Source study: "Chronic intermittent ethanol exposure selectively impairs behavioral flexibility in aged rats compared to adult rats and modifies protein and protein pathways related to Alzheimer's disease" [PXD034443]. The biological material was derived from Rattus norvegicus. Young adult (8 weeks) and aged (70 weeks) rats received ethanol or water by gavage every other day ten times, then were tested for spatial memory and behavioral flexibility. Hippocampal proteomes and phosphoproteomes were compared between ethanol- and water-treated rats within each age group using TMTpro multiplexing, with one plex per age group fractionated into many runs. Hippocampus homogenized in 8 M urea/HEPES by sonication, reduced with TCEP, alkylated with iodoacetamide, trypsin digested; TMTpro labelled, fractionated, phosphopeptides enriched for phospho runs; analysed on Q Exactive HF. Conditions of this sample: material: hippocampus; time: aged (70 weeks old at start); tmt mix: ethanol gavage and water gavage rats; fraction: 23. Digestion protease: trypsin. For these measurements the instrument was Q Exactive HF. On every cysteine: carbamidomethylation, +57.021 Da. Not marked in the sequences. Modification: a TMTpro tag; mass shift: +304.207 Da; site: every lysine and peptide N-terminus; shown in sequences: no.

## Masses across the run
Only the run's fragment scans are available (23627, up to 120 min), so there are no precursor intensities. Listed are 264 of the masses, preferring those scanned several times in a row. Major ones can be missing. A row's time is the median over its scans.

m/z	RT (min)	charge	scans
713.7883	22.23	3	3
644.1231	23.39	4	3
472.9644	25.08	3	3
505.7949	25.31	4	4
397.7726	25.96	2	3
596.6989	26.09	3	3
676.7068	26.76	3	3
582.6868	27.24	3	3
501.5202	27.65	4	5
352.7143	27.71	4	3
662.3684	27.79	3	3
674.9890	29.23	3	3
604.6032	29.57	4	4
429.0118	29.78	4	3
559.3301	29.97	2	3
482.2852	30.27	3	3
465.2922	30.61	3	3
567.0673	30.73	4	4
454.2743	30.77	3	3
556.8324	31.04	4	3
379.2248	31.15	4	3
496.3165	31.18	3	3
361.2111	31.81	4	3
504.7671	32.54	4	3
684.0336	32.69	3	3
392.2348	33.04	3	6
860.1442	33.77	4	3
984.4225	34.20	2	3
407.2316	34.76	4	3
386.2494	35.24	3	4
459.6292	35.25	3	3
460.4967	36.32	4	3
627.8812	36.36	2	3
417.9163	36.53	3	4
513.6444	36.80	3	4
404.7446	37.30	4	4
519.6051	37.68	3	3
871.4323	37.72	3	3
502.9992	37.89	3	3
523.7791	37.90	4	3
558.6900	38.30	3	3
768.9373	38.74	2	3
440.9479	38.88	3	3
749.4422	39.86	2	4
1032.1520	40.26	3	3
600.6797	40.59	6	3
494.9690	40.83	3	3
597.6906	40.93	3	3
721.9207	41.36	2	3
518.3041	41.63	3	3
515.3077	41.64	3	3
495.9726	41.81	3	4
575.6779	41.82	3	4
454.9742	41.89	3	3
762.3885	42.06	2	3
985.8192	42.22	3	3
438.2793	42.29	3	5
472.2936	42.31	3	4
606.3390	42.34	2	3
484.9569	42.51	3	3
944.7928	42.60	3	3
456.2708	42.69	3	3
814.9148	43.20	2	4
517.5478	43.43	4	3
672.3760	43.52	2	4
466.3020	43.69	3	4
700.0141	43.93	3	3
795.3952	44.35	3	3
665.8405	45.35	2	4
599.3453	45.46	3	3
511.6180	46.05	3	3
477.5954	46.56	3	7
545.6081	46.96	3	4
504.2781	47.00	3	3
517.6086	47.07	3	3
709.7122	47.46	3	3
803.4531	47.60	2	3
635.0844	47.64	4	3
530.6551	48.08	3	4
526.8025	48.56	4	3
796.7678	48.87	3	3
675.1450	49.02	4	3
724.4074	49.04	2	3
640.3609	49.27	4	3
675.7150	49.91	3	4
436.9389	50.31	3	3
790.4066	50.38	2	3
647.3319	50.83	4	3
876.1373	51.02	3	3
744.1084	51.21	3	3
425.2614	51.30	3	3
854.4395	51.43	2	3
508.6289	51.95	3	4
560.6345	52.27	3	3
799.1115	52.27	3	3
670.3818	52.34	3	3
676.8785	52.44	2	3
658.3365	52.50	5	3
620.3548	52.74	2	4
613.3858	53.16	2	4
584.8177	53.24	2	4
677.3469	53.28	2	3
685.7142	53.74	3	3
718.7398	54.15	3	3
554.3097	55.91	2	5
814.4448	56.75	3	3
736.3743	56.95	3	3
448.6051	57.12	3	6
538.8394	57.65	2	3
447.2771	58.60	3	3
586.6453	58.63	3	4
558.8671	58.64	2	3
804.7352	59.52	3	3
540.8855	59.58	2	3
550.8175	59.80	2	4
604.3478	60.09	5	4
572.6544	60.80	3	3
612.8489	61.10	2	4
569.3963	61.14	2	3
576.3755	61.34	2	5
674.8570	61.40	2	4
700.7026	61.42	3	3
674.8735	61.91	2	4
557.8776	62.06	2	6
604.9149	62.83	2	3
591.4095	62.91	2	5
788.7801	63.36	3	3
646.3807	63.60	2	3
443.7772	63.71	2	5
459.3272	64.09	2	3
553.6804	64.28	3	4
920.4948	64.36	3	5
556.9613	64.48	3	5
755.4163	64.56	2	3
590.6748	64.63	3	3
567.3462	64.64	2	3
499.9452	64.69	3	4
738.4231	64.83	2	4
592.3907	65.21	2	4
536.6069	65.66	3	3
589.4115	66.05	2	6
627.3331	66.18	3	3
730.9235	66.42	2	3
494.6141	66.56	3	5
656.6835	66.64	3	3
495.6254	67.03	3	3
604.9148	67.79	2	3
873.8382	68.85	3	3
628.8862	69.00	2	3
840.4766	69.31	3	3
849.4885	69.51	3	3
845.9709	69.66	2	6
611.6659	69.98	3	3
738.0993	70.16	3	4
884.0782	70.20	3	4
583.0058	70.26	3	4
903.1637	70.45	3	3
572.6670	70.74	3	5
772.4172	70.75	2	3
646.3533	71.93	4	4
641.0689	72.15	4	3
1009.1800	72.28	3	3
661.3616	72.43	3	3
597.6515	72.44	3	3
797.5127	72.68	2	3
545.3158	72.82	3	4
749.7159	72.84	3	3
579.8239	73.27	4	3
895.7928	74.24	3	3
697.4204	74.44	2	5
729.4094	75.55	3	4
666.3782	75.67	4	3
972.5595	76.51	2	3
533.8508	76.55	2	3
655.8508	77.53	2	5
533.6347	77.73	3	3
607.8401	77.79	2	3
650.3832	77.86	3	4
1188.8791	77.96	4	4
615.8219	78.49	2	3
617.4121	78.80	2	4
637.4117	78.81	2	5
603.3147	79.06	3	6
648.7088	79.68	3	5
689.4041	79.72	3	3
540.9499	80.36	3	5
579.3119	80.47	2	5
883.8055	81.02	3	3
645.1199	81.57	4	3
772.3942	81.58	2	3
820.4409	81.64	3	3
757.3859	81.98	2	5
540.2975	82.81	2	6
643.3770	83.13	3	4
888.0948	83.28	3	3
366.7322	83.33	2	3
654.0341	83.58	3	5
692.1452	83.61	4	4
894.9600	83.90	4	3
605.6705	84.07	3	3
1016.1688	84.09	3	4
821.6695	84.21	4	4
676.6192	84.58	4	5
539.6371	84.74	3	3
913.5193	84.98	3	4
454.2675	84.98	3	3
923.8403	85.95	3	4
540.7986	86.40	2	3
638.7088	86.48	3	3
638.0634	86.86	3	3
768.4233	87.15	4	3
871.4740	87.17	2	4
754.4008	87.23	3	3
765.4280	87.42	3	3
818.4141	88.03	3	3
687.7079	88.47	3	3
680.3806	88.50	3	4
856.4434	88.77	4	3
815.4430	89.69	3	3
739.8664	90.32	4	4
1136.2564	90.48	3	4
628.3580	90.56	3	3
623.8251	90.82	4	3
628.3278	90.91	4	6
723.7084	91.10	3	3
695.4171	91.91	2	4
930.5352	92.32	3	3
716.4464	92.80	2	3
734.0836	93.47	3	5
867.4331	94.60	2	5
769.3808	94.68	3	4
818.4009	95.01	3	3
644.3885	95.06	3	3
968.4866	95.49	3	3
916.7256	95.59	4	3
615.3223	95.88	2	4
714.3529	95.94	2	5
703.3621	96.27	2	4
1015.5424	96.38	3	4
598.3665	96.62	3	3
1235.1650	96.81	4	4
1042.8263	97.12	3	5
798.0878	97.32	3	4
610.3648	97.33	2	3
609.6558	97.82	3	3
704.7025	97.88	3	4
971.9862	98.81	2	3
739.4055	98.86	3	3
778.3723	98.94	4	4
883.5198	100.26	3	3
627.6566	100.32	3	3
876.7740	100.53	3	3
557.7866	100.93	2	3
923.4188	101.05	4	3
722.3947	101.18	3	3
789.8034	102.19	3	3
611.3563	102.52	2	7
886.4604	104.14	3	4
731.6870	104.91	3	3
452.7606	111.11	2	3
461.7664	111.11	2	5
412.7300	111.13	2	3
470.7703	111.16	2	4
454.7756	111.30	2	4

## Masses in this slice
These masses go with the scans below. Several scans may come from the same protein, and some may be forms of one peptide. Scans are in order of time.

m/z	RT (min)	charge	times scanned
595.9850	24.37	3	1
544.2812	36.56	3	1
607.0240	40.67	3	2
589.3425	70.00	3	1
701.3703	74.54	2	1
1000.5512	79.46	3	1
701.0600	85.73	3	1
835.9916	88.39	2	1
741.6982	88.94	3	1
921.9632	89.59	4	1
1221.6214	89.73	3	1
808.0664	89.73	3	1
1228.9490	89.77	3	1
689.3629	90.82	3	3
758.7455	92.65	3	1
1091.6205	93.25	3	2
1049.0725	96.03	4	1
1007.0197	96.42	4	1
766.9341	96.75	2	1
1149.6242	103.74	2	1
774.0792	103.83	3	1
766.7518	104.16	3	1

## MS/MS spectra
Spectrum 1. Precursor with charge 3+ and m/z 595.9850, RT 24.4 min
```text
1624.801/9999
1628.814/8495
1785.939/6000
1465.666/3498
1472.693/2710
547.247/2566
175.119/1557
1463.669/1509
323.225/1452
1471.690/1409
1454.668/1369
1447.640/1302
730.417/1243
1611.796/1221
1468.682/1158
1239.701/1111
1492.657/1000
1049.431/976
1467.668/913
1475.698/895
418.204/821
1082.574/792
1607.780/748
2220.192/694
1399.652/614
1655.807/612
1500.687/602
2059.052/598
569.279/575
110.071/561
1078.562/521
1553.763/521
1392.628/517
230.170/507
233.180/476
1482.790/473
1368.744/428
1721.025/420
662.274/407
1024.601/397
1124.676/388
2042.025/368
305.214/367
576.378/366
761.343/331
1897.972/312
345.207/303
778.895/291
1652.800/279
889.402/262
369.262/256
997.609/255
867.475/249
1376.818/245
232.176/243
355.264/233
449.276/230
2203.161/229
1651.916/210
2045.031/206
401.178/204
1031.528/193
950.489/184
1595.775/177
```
Proposed sequence: KCQVDENER, 99%
Protein: Sodium/potassium/calcium exchanger 2 (Slc24a2, O54701)
Assignments: 175.12: y1+, 418.20: y3+, 547.25: y4+, 662.27: y5+, 761.34: y6+, 889.40: y7+, 1049.43: y8+, 369.26: b1++, 449.28: b2++, 1124.68: b4+, 1239.70: b5+, 1368.74: b6+, 1482.79: b7+, 401.18: y3-NH3+, 997.61: a3+, 1785.94: prec+, 305.21: whole tag

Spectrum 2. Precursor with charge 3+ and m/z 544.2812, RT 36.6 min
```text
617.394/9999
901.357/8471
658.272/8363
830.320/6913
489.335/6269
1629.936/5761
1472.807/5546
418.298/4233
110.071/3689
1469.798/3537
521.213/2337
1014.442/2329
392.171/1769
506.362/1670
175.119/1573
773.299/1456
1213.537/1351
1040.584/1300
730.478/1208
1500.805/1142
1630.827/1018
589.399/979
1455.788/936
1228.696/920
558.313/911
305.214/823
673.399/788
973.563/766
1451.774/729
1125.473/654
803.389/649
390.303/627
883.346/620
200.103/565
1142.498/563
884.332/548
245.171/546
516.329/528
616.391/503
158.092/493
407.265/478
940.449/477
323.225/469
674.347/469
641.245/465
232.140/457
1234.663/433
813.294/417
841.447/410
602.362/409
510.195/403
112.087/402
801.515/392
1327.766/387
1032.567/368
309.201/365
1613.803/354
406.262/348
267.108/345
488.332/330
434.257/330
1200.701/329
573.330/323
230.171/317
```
Proposed sequence: LAQIAGDHECGR, 99%
Protein: Inner nuclear membrane protein Man1 (Lemd3, A0A8I6GK62)
Assignments: 175.12: y1+, 232.14: y2+, 392.17: y3+, 521.21: y4+, 658.27: y5+, 773.30: y6+, 830.32: y7+, 901.36: y8+, 1014.44: y9+, 1142.50: y10+, 1213.54: y11+, 418.30: b1+, 489.34: b2+, 617.39: b3+, 730.48: b4+, 801.52: b5+, 973.56: b7+, 158.09: y1-NH3+, 641.25: y5-NH3+, 813.29: y7-NH3+, 883.35: y8-H2O+, 884.33: y8-NH3+, 1125.47: y10-NH3+, 390.30: a1+, 589.40: a3+, 1630.83: prec+, 200.10: int. AQ, 267.11: int. HE, 110.07: Imm-H, 112.09: Imm-R-NH3, 305.21: whole tag
Likely also present: ERPGNVASLVQR (3+, m/z 543.98): 602.36: y5+, 673.40: y6+, 1040.58: y10+, 1228.70: b9+, 1327.77: b10+

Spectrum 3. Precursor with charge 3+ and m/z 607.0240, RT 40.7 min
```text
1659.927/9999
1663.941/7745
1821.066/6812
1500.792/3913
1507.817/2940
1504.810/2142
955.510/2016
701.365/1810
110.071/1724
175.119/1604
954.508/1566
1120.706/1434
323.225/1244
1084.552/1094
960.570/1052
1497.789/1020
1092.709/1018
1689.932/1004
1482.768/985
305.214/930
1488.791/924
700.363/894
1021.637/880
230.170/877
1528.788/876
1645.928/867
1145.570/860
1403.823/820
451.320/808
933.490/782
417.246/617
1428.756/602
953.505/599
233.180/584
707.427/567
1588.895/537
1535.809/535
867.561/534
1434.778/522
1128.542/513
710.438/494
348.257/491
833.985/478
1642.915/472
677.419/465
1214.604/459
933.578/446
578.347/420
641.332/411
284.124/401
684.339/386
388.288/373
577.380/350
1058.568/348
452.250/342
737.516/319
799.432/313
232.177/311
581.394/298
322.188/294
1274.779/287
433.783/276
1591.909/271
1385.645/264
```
Proposed sequence: KEPGVPGELER, 90%
Protein: Putative myosin IIC (Q9EPH3)
Assignments: 175.12: y1+, 417.25: y3+, 700.36: y6+, 799.43: y7+, 953.51: y9+, 737.52: b1+, 433.78: b2++, 305.21: whole tag

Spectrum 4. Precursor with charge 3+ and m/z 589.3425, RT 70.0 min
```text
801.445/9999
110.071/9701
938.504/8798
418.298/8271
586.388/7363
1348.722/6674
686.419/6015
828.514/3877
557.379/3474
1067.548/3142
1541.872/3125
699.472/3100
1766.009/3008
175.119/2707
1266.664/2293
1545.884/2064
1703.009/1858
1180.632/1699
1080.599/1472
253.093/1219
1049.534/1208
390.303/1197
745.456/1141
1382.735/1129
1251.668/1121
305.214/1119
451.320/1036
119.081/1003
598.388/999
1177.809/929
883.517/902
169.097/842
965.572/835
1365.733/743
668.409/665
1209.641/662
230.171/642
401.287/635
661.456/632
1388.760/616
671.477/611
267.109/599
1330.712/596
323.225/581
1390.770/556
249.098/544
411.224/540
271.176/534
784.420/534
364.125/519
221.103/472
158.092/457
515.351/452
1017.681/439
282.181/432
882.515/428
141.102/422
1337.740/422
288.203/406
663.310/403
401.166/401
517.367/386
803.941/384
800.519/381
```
Proposed sequence: LPALEHDEGVLLR, 99%
Protein: Dedicator of cyto-kinesis 3 (Dock3, F1M4N6)
Assignments: 175.12: y1+, 288.20: y2+, 401.29: y3+, 557.38: y5+, 686.42: y6+, 801.45: y7+, 938.50: y8+, 1067.55: y9+, 1180.63: y10+, 1251.67: y11+, 1348.72: y12+, 418.30: b1+, 515.35: b2+, 586.39: b3+, 699.47: b4+, 828.51: b5+, 965.57: b6+, 1080.60: b7+, 1209.64: b8+, 1266.66: b9+, 1365.73: b10+, 158.09: y1-NH3+, 271.18: y2-NH3+, 668.41: y6-H2O+, 784.42: y7-NH3+, 1049.53: y9-H2O+, 1330.71: y12-H2O+, 390.30: a1+, 671.48: a4+, 800.52: a5+, 1337.74: a10+, 1766.01: prec+, 141.10: int. PA-CO, 169.10: int. PA, 249.10: int. EH-H2O, 253.09: int. HD, 267.11: int. EH, 282.18: int. PAL, 401.17: int. DEGV, 411.22: int. PALE, 663.31: int. PALEHD, 110.07: Imm-H, 305.21: whole tag

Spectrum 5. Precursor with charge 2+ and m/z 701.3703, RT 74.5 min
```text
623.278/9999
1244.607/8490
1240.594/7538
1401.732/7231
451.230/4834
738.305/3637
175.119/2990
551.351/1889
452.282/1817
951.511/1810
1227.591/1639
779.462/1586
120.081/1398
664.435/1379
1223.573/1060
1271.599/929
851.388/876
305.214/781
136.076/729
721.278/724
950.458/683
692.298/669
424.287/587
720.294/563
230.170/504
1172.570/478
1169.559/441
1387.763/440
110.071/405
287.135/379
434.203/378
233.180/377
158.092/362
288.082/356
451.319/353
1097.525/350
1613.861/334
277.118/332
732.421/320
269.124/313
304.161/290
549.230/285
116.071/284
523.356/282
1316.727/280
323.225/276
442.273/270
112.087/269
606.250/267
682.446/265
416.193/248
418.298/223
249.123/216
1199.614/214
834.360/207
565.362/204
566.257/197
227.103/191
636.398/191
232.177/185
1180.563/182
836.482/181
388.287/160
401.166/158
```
Proposed sequence: FVLN(deam)GDFER, 99%
Protein: Contactin-associated protein 1 (Cntnap1, P97846)
Assignments: 175.12: y1+, 304.16: y2+, 451.23: y3+, 566.26: y4+, 623.28: y5+, 738.31: y6+, 851.39: y7+, 950.46: y8+, 452.28: b1+, 551.35: b2+, 664.44: b3+, 779.46: b4+, 836.48: b5+, 951.51: b6+, 158.09: y1-NH3+, 287.14: y2-NH3+, 434.20: y3-NH3+, 549.23: y4-NH3+, 606.25: y5-NH3+, 720.29: y6-H2O+, 721.28: y6-NH3+, 834.36: y7-NH3+, 424.29: a1+, 523.36: a2+, 1401.73: prec+, 249.12: int. FE-CO, 277.12: int. FE, 288.08: int. N(deam)GD, 401.17: int. LN(deam)GD, 112.09: Imm-R-NH3, 120.08: Imm-F, 305.21: whole tag

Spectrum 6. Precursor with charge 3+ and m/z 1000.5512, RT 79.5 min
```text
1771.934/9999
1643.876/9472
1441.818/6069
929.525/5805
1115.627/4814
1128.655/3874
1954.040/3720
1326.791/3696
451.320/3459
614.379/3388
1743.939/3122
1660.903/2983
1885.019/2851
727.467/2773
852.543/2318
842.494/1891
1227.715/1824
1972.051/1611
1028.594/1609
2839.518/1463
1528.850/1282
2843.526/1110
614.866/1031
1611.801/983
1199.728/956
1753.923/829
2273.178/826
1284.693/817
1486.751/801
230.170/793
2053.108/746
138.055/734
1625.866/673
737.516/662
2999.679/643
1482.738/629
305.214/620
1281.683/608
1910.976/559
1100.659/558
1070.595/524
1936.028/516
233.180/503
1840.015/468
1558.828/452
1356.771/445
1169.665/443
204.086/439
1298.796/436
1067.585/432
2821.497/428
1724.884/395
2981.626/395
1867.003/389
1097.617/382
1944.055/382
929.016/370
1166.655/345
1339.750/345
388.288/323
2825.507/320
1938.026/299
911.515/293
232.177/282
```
Proposed sequence: KDFEVVDSDQISVSDLYK, 99%
Protein: Dedicator of cyto-kinesis 3 (Dock3, F1M4N6)
Assignments: 451.32: y1+, 614.38: y2+, 727.47: y3+, 842.49: y4+, 929.53: y5+, 1028.59: y6+, 1115.63: y7+, 1356.77: y9+, 1558.83: y11+, 737.52: b1+, 852.54: b2+, 1128.66: b4+, 1227.72: b5+, 1326.79: b6+, 1441.82: b7+, 1528.85: b8+, 1643.88: b9+, 1771.93: b10+, 1885.02: b11+, 1972.05: b12+, 2273.18: b15+, 911.52: y5-H2O+, 1097.62: y7-H2O+, 1339.75: y9-NH3+, 1625.87: b9-H2O+, 1753.92: b10-H2O+, 1867.00: b11-H2O+, 1954.04: b12-H2O+, 2053.11: b13-H2O+, 1100.66: a4+, 1199.73: a5+, 1298.80: a6+, 1743.94: a10+, 1944.06: a12+, 305.21: whole tag

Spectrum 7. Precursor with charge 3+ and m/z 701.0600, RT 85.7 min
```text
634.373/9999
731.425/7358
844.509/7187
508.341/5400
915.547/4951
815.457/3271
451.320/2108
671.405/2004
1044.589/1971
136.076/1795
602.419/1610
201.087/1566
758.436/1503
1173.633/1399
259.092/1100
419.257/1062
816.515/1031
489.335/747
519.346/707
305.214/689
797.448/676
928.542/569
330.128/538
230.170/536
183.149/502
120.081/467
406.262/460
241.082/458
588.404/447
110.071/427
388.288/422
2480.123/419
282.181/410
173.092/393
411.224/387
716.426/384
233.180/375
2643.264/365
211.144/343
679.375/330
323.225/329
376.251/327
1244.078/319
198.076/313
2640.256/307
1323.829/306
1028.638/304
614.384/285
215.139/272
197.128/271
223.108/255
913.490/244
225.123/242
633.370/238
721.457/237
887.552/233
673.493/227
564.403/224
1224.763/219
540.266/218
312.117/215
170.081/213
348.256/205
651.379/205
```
Proposed sequence: TLDPLAEELGSYGK, 99%
Protein: Sodium/potassium/calcium exchanger 2 (Slc24a2, O54701)
Assignments: 451.32: y1+, 508.34: y2+, 671.41: y3+, 758.44: y4+, 815.46: y5+, 928.54: y6+, 406.26: b1+, 519.35: b2+, 634.37: b3+, 731.43: b4+, 844.51: b5+, 915.55: b6+, 1044.59: b7+, 1173.63: b8+, 797.45: y5-H2O+, 816.52: a5+, 887.55: a6+, 173.09: int. AE-CO, 183.15: int. PL-CO, 201.09: int. AE, 211.14: int. PL, 241.08: int. EE-H2O, 259.09: int. EE, 282.18: int. PLA, 312.12: int. AEE-H2O, 330.13: int. AEE, 411.22: int. PLAE, 540.27: int. PLAEE, 136.08: Imm-Y, 305.21: whole tag

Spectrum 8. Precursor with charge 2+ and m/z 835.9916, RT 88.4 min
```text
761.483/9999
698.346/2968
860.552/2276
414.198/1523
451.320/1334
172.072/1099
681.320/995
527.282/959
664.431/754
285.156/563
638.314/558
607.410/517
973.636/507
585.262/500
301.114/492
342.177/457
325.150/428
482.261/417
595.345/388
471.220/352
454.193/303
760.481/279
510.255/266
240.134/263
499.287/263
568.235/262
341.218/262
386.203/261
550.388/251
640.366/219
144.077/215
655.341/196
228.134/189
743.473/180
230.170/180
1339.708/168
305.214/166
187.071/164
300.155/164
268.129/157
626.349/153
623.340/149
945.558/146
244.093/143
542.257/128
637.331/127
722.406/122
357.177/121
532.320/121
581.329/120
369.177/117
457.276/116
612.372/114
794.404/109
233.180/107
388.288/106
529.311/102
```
Proposed sequence: no peptide assigned

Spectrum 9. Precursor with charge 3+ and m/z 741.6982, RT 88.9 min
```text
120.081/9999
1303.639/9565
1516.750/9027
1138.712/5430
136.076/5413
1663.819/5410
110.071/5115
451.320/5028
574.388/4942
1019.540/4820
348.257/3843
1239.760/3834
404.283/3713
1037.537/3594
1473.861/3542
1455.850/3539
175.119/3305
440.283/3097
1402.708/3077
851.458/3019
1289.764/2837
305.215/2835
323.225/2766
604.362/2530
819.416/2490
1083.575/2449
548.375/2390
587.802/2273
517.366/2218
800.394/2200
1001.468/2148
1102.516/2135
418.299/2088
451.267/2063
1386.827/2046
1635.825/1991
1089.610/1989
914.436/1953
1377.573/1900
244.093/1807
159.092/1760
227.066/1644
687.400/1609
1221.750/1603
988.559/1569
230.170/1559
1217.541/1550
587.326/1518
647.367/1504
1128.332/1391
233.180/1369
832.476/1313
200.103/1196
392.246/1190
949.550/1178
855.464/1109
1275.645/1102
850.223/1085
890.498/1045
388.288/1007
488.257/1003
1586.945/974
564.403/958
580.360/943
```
Proposed sequence: LNDGFWHEVNFVAQEN, 99%
Protein: Contactin-associated protein 1 (Cntnap1, P97846)
Assignments: 418.30: b1+, 647.37: b3+, 851.46: b5+, 1037.54: b6+, 587.80: b7++, 1303.64: b8+, 1402.71: b9+, 1516.75: b10+, 1663.82: b11+, 244.09: y2-H2O+, 1275.65: a8+, 1635.83: a11+, 110.07: Imm-H, 120.08: Imm-F, 159.09: Imm-W, 305.22: whole tag

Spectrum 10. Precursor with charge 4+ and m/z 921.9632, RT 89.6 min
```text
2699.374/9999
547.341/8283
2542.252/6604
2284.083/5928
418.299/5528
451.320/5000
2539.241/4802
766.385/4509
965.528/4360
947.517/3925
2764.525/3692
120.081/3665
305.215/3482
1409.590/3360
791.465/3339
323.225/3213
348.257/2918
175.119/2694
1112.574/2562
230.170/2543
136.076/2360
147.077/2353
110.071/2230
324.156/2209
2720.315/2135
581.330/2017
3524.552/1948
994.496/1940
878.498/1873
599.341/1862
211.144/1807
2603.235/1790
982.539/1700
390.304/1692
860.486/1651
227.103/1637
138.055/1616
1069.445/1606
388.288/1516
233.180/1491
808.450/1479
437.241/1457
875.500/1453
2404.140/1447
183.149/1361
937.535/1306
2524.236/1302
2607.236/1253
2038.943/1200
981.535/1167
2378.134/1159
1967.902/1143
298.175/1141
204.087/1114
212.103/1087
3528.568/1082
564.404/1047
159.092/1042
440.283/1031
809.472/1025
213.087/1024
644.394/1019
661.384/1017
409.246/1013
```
Proposed sequence: IEPFSSPPELPDVMKPQDSGGSANEQAVQ with a sodium ion in place of a proton (+21.982 Da); the site is not settled, 40%
Protein: Elongin-B (Elob, P62870), if the peptide is right
Assignments: 147.08: y1+, 1069.45: y11+, 1409.59: y14+, 2284.08: y19+, 2720.32: y23+, 418.30: b1+, 547.34: b2+, 644.39: b3+, 791.47: b4+, 878.50: b5+, 965.53: b6+, 860.49: b5-H2O+, 947.52: b6-H2O+, 390.30: a1+, 937.54: a6+, 324.16: int. PPE, 437.24: int. PPEL, 875.50: int. PDVMK, 120.08: Imm-F, 305.22: whole tag

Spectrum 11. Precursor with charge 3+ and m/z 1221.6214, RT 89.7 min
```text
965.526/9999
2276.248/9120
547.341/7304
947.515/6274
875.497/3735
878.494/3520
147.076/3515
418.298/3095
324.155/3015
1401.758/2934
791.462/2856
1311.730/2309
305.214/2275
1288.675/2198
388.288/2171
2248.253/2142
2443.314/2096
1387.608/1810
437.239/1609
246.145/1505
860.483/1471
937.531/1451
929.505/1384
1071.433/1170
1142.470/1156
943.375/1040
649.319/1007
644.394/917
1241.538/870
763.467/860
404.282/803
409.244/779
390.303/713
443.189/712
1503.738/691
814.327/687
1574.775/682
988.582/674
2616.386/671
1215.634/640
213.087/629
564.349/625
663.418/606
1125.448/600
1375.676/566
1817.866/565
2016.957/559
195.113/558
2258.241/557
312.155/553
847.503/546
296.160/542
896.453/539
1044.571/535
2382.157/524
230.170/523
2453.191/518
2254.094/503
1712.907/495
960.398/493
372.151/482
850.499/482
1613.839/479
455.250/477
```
Proposed sequence: IEPFSSPPELPDVMKPQDSGGSANEQAVQ, 99%
Protein: Elongin-B (Elob, P62870)
Assignments: 147.08: y1+, 246.15: y2+, 1387.61: y14+, 418.30: b1+, 547.34: b2+, 644.39: b3+, 791.46: b4+, 878.49: b5+, 965.53: b6+, 1288.68: b9+, 1401.76: b10+, 1613.84: b12+, 1712.91: b13+, 2276.25: b15+, 2616.39: b18+, 860.48: b5-H2O+, 947.52: b6-H2O+, 1044.57: b7-H2O+, 2258.24: b15-H2O+, 390.30: a1+, 763.47: a4+, 850.50: a5+, 937.53: a6+, 2248.25: a15+, 195.11: int. PP, 213.09: int. PD, 312.16: int. PDV, 324.16: int. PPE, 372.15: int. NEQ, 437.24: int. PPEL, 443.19: int. ANEQ, 564.35: int. MK, 649.32: int. PPELPD, 663.42: int. VMK, 875.50: int. PDVMK, 305.21: whole tag

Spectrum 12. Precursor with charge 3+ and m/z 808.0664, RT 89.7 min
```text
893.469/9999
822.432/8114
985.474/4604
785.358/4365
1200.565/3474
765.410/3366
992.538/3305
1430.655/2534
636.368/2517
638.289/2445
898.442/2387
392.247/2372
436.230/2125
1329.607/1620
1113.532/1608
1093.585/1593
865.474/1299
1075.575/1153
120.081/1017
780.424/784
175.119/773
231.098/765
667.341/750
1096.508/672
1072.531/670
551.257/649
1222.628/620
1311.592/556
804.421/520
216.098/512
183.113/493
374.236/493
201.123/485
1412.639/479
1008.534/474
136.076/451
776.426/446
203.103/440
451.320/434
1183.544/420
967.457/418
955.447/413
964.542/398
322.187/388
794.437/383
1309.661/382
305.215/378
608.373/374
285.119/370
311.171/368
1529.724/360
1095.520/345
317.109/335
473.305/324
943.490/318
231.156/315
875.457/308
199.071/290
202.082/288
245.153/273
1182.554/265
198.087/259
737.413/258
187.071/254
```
Proposed sequence: SPFEGAVTESQSLFSDNFR, 99%
Protein: CCR4-NOT transcription complex, subunit 4 (Cnot4, A0ABZ3NNF0)
Assignments: 175.12: y1+, 322.19: y2+, 436.23: y3+, 551.26: y4+, 638.29: y5+, 785.36: y6+, 898.44: y7+, 985.47: y8+, 1113.53: y9+, 1200.57: y10+, 1329.61: y11+, 1430.66: y12+, 1529.72: y13+, 967.46: y17++, 392.25: b1+, 636.37: b3+, 765.41: b4+, 822.43: b5+, 893.47: b6+, 992.54: b7+, 1093.59: b8+, 1222.63: b9+, 1309.66: b10+, 1095.52: y9-H2O+, 1096.51: y9-NH3+, 1182.55: y10-H2O+, 1183.54: y10-NH3+, 1311.59: y11-H2O+, 1412.64: y12-H2O+, 804.42: b5-H2O+, 875.46: b6-H2O+, 1075.58: b8-H2O+, 608.37: a3+, 737.41: a4+, 794.44: a5+, 865.47: a6+, 964.54: a7+, 183.11: int. VT-H2O, 187.07: int. EG, 198.09: int. SQ-H2O, 201.12: int. VT, 203.10: int. TE-CO, 216.10: int. SQ, 231.10: int. TE, 317.11: int. SDN, 120.08: Imm-F, 305.22: whole tag

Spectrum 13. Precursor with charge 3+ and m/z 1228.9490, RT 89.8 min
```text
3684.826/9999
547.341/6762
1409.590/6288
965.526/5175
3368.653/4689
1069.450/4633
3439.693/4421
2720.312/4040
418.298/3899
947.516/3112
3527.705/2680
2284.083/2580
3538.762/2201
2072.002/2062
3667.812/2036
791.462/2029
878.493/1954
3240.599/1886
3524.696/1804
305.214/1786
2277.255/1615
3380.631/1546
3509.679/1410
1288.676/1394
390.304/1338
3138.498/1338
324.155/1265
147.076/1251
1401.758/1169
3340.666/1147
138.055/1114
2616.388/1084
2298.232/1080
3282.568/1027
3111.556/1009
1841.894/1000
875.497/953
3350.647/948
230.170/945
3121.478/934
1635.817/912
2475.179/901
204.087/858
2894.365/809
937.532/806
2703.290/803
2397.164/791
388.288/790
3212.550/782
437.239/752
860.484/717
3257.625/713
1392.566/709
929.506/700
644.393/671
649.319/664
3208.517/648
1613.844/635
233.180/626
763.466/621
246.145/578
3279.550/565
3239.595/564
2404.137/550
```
Relative to scan 11, this peptide measures about 21.98 Da heavier. Shared peaks include that scan's b5+, b6+, b9+, b10+, b12+, b18+, y1+ and y2+. Shifted by that mass: scan 11's y14+ to 1409.59.
Proposed sequence: IEPFSSPPELPDVMKPQDSGGSANEQAVQ + a sodium ion in place of a proton (+21.982 Da) (site open), 90%
Protein: Elongin-B (Elob, P62870)
Assignments: 147.08: y1+, 246.15: y2+, 1069.45: y11+, 1409.59: y14+, 1841.89: y15+, 2072.00: y17+, 2284.08: y19+, 2397.16: y20+, 2720.31: y23+, 2894.37: y25+, 3138.50: y27+, 418.30: b1+, 547.34: b2+, 644.39: b3+, 791.46: b4+, 878.49: b5+, 965.53: b6+, 1288.68: b9+, 1401.76: b10+, 1613.84: b12+, 2616.39: b18+, 3240.60: b25+, 3368.65: b26+, 3439.69: b27+, 3538.76: b28+, 1392.57: y14-NH3+, 2703.29: y23-NH3+, 3121.48: y27-NH3+, 860.48: b5-H2O+, 947.52: b6-H2O+, 3350.65: b26-H2O+, 390.30: a1+, 763.47: a4+, 937.53: a6+, 3340.67: a26+, 3684.83: prec+, 324.16: int. PPE, 437.24: int. PPEL, 649.32: int. PPELPD, 875.50: int. PDVMK, 305.21: whole tag

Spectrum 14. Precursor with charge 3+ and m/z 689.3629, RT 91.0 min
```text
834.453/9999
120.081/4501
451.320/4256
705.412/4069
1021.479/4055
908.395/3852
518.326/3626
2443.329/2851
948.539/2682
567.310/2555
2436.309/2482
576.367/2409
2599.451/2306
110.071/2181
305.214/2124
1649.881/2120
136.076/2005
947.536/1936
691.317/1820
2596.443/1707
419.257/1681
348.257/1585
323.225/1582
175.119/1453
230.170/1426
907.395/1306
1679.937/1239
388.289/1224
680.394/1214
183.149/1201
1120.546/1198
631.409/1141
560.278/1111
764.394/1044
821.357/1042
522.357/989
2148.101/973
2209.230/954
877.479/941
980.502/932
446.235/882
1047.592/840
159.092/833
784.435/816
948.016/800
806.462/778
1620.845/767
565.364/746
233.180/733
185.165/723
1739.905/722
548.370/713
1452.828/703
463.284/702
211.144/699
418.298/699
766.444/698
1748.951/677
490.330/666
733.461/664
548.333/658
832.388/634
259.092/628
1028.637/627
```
Proposed sequence: TGLEELVLSEMNSPSR, 99%
Protein: GRIP1-associated protein 1 (Gripap1, Q9JHZ4)
Assignments: 175.12: y1+, 446.24: y4+, 560.28: y5+, 691.32: y6+, 907.40: y8+, 463.28: b2+, 576.37: b3+, 705.41: b4+, 834.45: b5+, 947.54: b6+, 1620.85: b12+, 548.37: a3+, 806.46: a5+, 305.21: whole tag

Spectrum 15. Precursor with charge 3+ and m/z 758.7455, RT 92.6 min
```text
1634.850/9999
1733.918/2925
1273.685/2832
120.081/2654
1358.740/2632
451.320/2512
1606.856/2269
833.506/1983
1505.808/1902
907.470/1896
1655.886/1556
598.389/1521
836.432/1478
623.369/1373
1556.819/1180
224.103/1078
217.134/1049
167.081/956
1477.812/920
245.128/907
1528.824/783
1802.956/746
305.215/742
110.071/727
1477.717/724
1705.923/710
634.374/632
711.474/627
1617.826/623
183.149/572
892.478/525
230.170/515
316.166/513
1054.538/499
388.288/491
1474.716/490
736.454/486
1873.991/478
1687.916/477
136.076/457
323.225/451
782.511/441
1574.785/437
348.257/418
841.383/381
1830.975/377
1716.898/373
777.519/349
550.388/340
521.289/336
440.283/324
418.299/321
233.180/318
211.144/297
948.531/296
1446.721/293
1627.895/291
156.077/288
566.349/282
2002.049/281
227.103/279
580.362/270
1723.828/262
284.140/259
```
Proposed sequence: DTLSDAFTGLDPLGDK picked at isotope +1, 90%
Assignments: 451.32: y1+, 566.35: y2+, 623.37: y3+, 736.45: y4+, 833.51: y5+, 948.53: y6+, 521.29: b2+, 634.37: b3+, 836.43: b5+, 907.47: b6+, 1054.54: b7+, 120.08: Imm-F, 305.22: whole tag

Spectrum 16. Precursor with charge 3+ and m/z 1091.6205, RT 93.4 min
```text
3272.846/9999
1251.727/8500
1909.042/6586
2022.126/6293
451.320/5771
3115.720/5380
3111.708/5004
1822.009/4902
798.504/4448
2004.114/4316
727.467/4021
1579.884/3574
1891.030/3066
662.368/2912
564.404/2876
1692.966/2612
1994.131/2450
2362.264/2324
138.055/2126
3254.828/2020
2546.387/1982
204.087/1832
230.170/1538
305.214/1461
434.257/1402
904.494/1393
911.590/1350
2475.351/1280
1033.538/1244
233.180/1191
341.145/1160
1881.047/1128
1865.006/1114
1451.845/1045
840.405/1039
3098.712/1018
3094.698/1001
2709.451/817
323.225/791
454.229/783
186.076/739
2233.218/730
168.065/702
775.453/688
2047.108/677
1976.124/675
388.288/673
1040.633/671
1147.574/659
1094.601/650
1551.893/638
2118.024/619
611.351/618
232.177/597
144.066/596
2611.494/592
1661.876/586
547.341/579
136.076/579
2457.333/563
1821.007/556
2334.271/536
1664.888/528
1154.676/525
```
Proposed sequence: ELDLEENKLESLPNEIAYLK, 99%
Protein: Leucine-rich repeat protein SHOC-2 (Shoc2, Q6AYI5)
Assignments: 451.32: y1+, 564.40: y2+, 727.47: y3+, 798.50: y4+, 911.59: y5+, 1040.63: y6+, 1154.68: y7+, 1251.73: y8+, 1451.85: y10+, 2611.49: y17+, 434.26: b1+, 547.34: b2+, 662.37: b3+, 775.45: b4+, 904.49: b5+, 1033.54: b6+, 1147.57: b7+, 1579.88: b8+, 1692.97: b9+, 1822.01: b10+, 1909.04: b11+, 2022.13: b12+, 2233.22: b14+, 2362.26: b15+, 2475.35: b16+, 2546.39: b17+, 2709.45: b18+, 1891.03: b11-H2O+, 2004.11: b12-H2O+, 2457.33: b16-H2O+, 1551.89: a8+, 1881.05: a11+, 1994.13: a12+, 2334.27: a15+, 3272.85: prec+, 341.15: int. PNE, 454.23: int. LPNE, 136.08: Imm-Y, 305.21: whole tag

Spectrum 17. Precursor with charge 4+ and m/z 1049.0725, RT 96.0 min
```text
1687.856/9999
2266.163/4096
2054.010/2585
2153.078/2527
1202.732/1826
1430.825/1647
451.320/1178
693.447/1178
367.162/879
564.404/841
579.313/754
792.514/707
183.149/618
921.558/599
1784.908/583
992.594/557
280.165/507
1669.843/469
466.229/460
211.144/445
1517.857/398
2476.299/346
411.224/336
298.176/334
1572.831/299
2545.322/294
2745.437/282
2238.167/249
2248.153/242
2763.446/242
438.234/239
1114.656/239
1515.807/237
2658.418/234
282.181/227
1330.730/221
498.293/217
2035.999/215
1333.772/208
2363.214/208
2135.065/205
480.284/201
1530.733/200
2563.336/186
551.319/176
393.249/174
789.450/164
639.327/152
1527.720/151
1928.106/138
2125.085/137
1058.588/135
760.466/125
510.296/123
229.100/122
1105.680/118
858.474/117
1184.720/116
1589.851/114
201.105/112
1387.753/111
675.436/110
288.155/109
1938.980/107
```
Proposed sequence: EAVRPSAVSEGQGDPPGDVLPISLSPMPLAEVELK, 99%
Protein: GRIP1-associated protein 1 (Gripap1, Q9JHZ4)
Assignments: 451.32: y1+, 564.40: y2+, 693.45: y3+, 792.51: y4+, 921.56: y5+, 992.59: y6+, 1105.68: y7+, 1202.73: y8+, 1333.77: y9+, 1430.83: y10+, 1517.86: y11+, 1928.11: y15+, 1589.85: y28++, 760.47: b4+, 1114.66: b8+, 1330.73: b10+, 1387.75: b11+, 1515.81: b12+, 1572.83: b13+, 1687.86: b14+, 1784.91: b15+, 1938.98: b17+, 2054.01: b18+, 2153.08: b19+, 2266.16: b20+, 2363.21: b21+, 2476.30: b22+, 2563.34: b23+, 2763.45: b25+, 675.44: y3-H2O+, 1184.72: y8-H2O+, 1669.84: b14-H2O+, 2036.00: b18-H2O+, 2135.07: b19-H2O+, 2248.15: b20-H2O+, 2545.32: b23-H2O+, 2658.42: b24-H2O+, 2745.44: b25-H2O+, 2125.09: a19+, 2238.17: a20+, 183.15: int. LP-CO, 201.11: int. PM-CO, 211.14: int. LP, 229.10: int. PM, 280.17: int. PIS-H2O, 282.18: int. PLA, 288.16: int. SLS, 298.18: int. PIS, 367.16: int. GDPP, 411.22: int. PLAE, 466.23: int. PPGDV, 498.29: int. PISLS, 510.30: int. PLAEV, 579.31: int. PPGDVL

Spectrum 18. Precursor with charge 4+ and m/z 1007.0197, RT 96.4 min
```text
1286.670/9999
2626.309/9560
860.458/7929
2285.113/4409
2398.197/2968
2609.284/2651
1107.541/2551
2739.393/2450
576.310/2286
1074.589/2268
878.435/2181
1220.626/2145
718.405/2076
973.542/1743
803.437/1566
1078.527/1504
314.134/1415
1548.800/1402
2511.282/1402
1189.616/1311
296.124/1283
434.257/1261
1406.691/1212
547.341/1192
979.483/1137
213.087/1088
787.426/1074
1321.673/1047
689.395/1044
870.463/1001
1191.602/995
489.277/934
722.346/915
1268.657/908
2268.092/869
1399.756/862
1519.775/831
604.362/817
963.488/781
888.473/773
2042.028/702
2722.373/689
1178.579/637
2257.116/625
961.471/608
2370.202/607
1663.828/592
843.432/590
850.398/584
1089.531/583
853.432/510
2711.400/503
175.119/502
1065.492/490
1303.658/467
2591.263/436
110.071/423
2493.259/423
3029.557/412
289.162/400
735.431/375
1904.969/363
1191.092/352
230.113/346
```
Proposed sequence: EIGNCTQITNLDLQHNELLDLPDTIGNLSSLNR, 99%
Protein: Leucine-rich repeat protein SHOC-2 (Shoc2, Q6AYI5)
Assignments: 175.12: y1+, 289.16: y2+, 489.28: y4+, 576.31: y5+, 689.40: y6+, 803.44: y7+, 860.46: y8+, 973.54: y9+, 1074.59: y10+, 1189.62: y11+, 1286.67: y12+, 1399.76: y13+, 434.26: b1+, 547.34: b2+, 604.36: b3+, 718.41: b4+, 878.44: b5+, 979.48: b6+, 1107.54: b7+, 1220.63: b8+, 1321.67: b9+, 1548.80: b11+, 1663.83: b12+, 1904.97: b14+, 2042.03: b15+, 2285.11: b17+, 2398.20: b18+, 2511.28: b19+, 2626.31: b20+, 2739.39: b21+, 843.43: y8-NH3+, 1268.66: y12-H2O+, 3029.56: y27-NH3+, 961.47: b6-H2O+, 1089.53: b7-H2O+, 1303.66: b9-H2O+, 2268.09: b17-NH3+, 1191.09: b18-NH3++, 2493.26: b19-H2O+, 2609.28: b20-NH3+, 2722.37: b21-NH3+, 2257.12: a17+, 2370.20: a18+, 2711.40: a21+, 213.09: int. PD, 230.11: int. TQ, 296.12: int. PDT-H2O, 314.13: int. PDT, 110.07: Imm-H

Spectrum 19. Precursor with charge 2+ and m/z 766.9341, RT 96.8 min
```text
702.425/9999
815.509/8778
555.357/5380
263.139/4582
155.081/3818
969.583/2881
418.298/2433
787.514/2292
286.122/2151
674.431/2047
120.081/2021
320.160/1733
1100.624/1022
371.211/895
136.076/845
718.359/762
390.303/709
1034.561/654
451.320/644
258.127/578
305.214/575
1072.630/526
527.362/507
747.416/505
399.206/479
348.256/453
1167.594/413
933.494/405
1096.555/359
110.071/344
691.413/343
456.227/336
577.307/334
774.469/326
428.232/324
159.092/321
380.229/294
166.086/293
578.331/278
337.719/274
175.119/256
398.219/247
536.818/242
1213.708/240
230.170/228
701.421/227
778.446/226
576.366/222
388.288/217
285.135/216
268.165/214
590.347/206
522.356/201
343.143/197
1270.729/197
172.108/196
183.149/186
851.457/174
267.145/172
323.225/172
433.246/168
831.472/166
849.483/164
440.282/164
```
Proposed sequence: IHFIPGMIGPF, 99%
Protein: Dedicator of cyto-kinesis 3 (Dock3, F1M4N6)
Assignments: 166.09: y1+, 263.14: y2+, 320.16: y3+, 433.25: y4+, 718.36: y7+, 418.30: b1+, 555.36: b2+, 702.43: b3+, 815.51: b4+, 969.58: b6+, 1100.62: b7+, 1213.71: b8+, 1270.73: b9+, 390.30: a1+, 527.36: a2+, 674.43: a3+, 787.51: a4+, 1072.63: a7+, 155.08: int. PG, 268.17: int. IPG, 285.14: int. HF, 286.12: int. PGM, 398.22: int. HFI, 399.21: int. IPGM, 456.23: int. PGMIG, 110.07: Imm-H, 120.08: Imm-F, 305.21: whole tag

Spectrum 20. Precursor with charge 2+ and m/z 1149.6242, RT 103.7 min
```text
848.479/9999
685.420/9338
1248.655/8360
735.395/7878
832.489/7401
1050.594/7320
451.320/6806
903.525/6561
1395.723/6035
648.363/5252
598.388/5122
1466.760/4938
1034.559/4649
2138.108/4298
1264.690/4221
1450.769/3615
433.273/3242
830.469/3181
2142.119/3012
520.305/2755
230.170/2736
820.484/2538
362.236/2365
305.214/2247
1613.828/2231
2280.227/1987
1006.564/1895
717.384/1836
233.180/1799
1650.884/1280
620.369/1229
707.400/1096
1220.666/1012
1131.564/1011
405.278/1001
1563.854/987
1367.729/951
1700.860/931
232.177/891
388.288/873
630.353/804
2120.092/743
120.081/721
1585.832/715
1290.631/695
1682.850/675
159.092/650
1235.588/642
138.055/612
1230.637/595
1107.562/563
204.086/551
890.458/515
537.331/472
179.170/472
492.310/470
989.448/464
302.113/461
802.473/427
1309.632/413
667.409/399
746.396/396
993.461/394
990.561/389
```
Proposed sequence: GASQSLWDVFAFSFK, 99%
Protein: Contactin-associated protein 1 (Cntnap1, P97846)
Assignments: 451.32: y1+, 598.39: y2+, 685.42: y3+, 832.49: y4+, 903.53: y5+, 1050.59: y6+, 1264.69: y8+, 1450.77: y9+, 1563.85: y10+, 1650.88: y11+, 362.24: b1+, 433.27: b2+, 520.31: b3+, 648.36: b4+, 735.40: b5+, 848.48: b6+, 1034.56: b7+, 1248.66: b9+, 1395.72: b10+, 1466.76: b11+, 1613.83: b12+, 1700.86: b13+, 667.41: y3-H2O+, 630.35: b4-H2O+, 717.38: b5-H2O+, 830.47: b6-H2O+, 1230.64: b9-H2O+, 1682.85: b13-H2O+, 405.28: a2+, 492.31: a3+, 620.37: a4+, 707.40: a5+, 820.48: a6+, 1006.56: a7+, 1220.67: a9+, 1367.73: a10+, 1585.83: a12+, 302.11: int. WD, 120.08: Imm-F, 159.09: Imm-W, 305.21: whole tag

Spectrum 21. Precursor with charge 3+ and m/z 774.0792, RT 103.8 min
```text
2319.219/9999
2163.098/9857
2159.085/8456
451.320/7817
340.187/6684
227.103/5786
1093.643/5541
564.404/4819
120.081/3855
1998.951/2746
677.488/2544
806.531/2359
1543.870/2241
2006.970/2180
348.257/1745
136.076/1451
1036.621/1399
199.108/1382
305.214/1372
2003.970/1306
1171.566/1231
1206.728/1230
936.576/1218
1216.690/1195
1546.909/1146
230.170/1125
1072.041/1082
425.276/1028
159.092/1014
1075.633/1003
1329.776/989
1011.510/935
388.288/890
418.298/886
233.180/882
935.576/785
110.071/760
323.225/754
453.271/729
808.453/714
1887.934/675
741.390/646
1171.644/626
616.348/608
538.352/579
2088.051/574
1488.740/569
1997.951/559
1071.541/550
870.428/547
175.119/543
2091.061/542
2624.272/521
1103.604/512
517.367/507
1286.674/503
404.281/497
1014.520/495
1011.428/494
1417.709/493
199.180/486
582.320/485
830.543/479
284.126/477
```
Proposed sequence: GASQSLWDVFAFSFK plus a sodium ion in place of a proton (+21.982 Da), site not determined, 25%
Protein: Contactin-associated protein 1 (Cntnap1, P97846), if the peptide is right
Assignments: 451.32: y1+, 1286.67: y8+, 1887.93: y13+, 1171.57: b8+, 1417.71: b10+, 1488.74: b11+, 120.08: Imm-F, 159.09: Imm-W, 305.21: whole tag

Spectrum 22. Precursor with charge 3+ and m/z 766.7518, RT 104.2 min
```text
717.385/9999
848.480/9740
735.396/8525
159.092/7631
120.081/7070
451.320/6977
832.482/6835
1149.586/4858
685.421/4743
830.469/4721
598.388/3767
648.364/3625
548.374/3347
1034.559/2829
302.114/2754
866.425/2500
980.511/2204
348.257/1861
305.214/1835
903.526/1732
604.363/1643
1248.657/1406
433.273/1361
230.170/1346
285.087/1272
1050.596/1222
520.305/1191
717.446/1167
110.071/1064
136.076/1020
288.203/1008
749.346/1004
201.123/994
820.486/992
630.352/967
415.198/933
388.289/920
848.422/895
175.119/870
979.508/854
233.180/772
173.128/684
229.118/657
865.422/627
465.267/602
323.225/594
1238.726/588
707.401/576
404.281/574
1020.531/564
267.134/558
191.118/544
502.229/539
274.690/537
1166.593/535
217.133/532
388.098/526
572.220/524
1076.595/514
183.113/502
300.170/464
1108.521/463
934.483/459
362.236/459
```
Same neutral mass as scan 20, in a different charge state and at about the same time. Recurring here: that scan's b7+, b9+, y1+, y2+, y3+, y4+, y5+ and y6+.
Proposed sequence: GASQSLWDVFAFSFK, 99%
Protein: Contactin-associated protein 1 (Cntnap1, P97846)
Assignments: 451.32: y1+, 598.39: y2+, 685.42: y3+, 832.48: y4+, 903.53: y5+, 1050.60: y6+, 362.24: b1+, 433.27: b2+, 520.31: b3+, 648.36: b4+, 735.40: b5+, 848.48: b6+, 1034.56: b7+, 1149.59: b8+, 1248.66: b9+, 630.35: b4-H2O+, 717.39: b5-H2O+, 830.47: b6-H2O+, 707.40: a5+, 820.49: a6+, 173.13: int. SL-CO, 183.11: int. SL-H2O, 201.12: int. SL, 300.17: int. LW, 302.11: int. WD, 415.20: int. LWD, 502.23: int. SLWD, 120.08: Imm-F, 159.09: Imm-W, 305.21: whole tag

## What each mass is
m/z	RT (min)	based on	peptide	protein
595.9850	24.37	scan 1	KCQVDENER	Slc24a2
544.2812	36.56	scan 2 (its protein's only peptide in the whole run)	LAQIAGDHECGR	Lemd3 (rests on one peptide)
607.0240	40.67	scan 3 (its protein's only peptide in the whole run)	KEPGVPGELER	Putative myosin IIC (Q9EPH3) (rests on one peptide)
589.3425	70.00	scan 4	LPALEHDEGVLLR	Dock3
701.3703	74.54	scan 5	FVLN(deam)GDFER	Cntnap1
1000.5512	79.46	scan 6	KDFEVVDSDQISVSDLYK	Dock3
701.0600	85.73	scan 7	TLDPLAEELGSYGK	Slc24a2
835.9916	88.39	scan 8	unlabelled	-
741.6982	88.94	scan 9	LNDGFWHEVNFVAQEN	Cntnap1
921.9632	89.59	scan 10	IEPFSSPPELPDVMKPQDSGGSANEQAVQ + a sodium ion in place of a proton (+21.982 Da) (site open) (only a guess)	Elob, if the peptide is right
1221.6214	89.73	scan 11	IEPFSSPPELPDVMKPQDSGGSANEQAVQ	Elob
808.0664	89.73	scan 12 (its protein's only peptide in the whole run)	SPFEGAVTESQSLFSDNFR	Cnot4 (rests on one peptide)
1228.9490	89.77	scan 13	IEPFSSPPELPDVMKPQDSGGSANEQAVQ and a sodium ion in place of a proton (+21.982 Da), position not fixed by the fragments	Elob
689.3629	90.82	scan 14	TGLEELVLSEMNSPSR	Gripap1
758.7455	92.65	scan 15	DTLSDAFTGLDPLGDK picked at isotope +1	-
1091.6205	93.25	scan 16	ELDLEENKLESLPNEIAYLK	Shoc2
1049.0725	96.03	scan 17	EAVRPSAVSEGQGDPPGDVLPISLSPMPLAEVELK	Gripap1
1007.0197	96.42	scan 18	EIGNCTQITNLDLQHNELLDLPDTIGNLSSLNR	Shoc2
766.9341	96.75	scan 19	IHFIPGMIGPF	Dock3
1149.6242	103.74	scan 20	GASQSLWDVFAFSFK	Cntnap1
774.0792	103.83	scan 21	GASQSLWDVFAFSFK plus a sodium ion in place of a proton (+21.982 Da), site not determined (only a guess)	Cntnap1, if the peptide is right
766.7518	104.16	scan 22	GASQSLWDVFAFSFK	Cntnap1

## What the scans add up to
- Scans 1 and 7: 2 peptides of Sodium/potassium/calcium exchanger 2 (Slc24a2, O54701). These scans cover residues 354-367 and 394-402 of its 670 residues.
- Scans 4, 6 and 19: 3 peptides of Dedicator of cyto-kinesis 3 (Dock3, F1M4N6). These scans cover residues 165-182, 1089-1099 and 2023-2035 of its 2071 residues.
- Scans 5, 9, 20 and 22: 3 peptides of Contactin-associated protein 1 (Cntnap1, P97846). These scans cover residues 191-205, 287-295 and 440-455 of its 1381 residues. Scan 21 may belong here too.
- Scans 14 and 17: 2 peptides of GRIP1-associated protein 1 (Gripap1, Q9JHZ4). These scans cover residues 157-191 and 639-654 of its 837 residues.
- Scans 16 and 18: 2 peptides of Leucine-rich repeat protein SHOC-2 (Shoc2, Q6AYI5). These scans cover residues 256-288 and 452-471 of its 582 residues.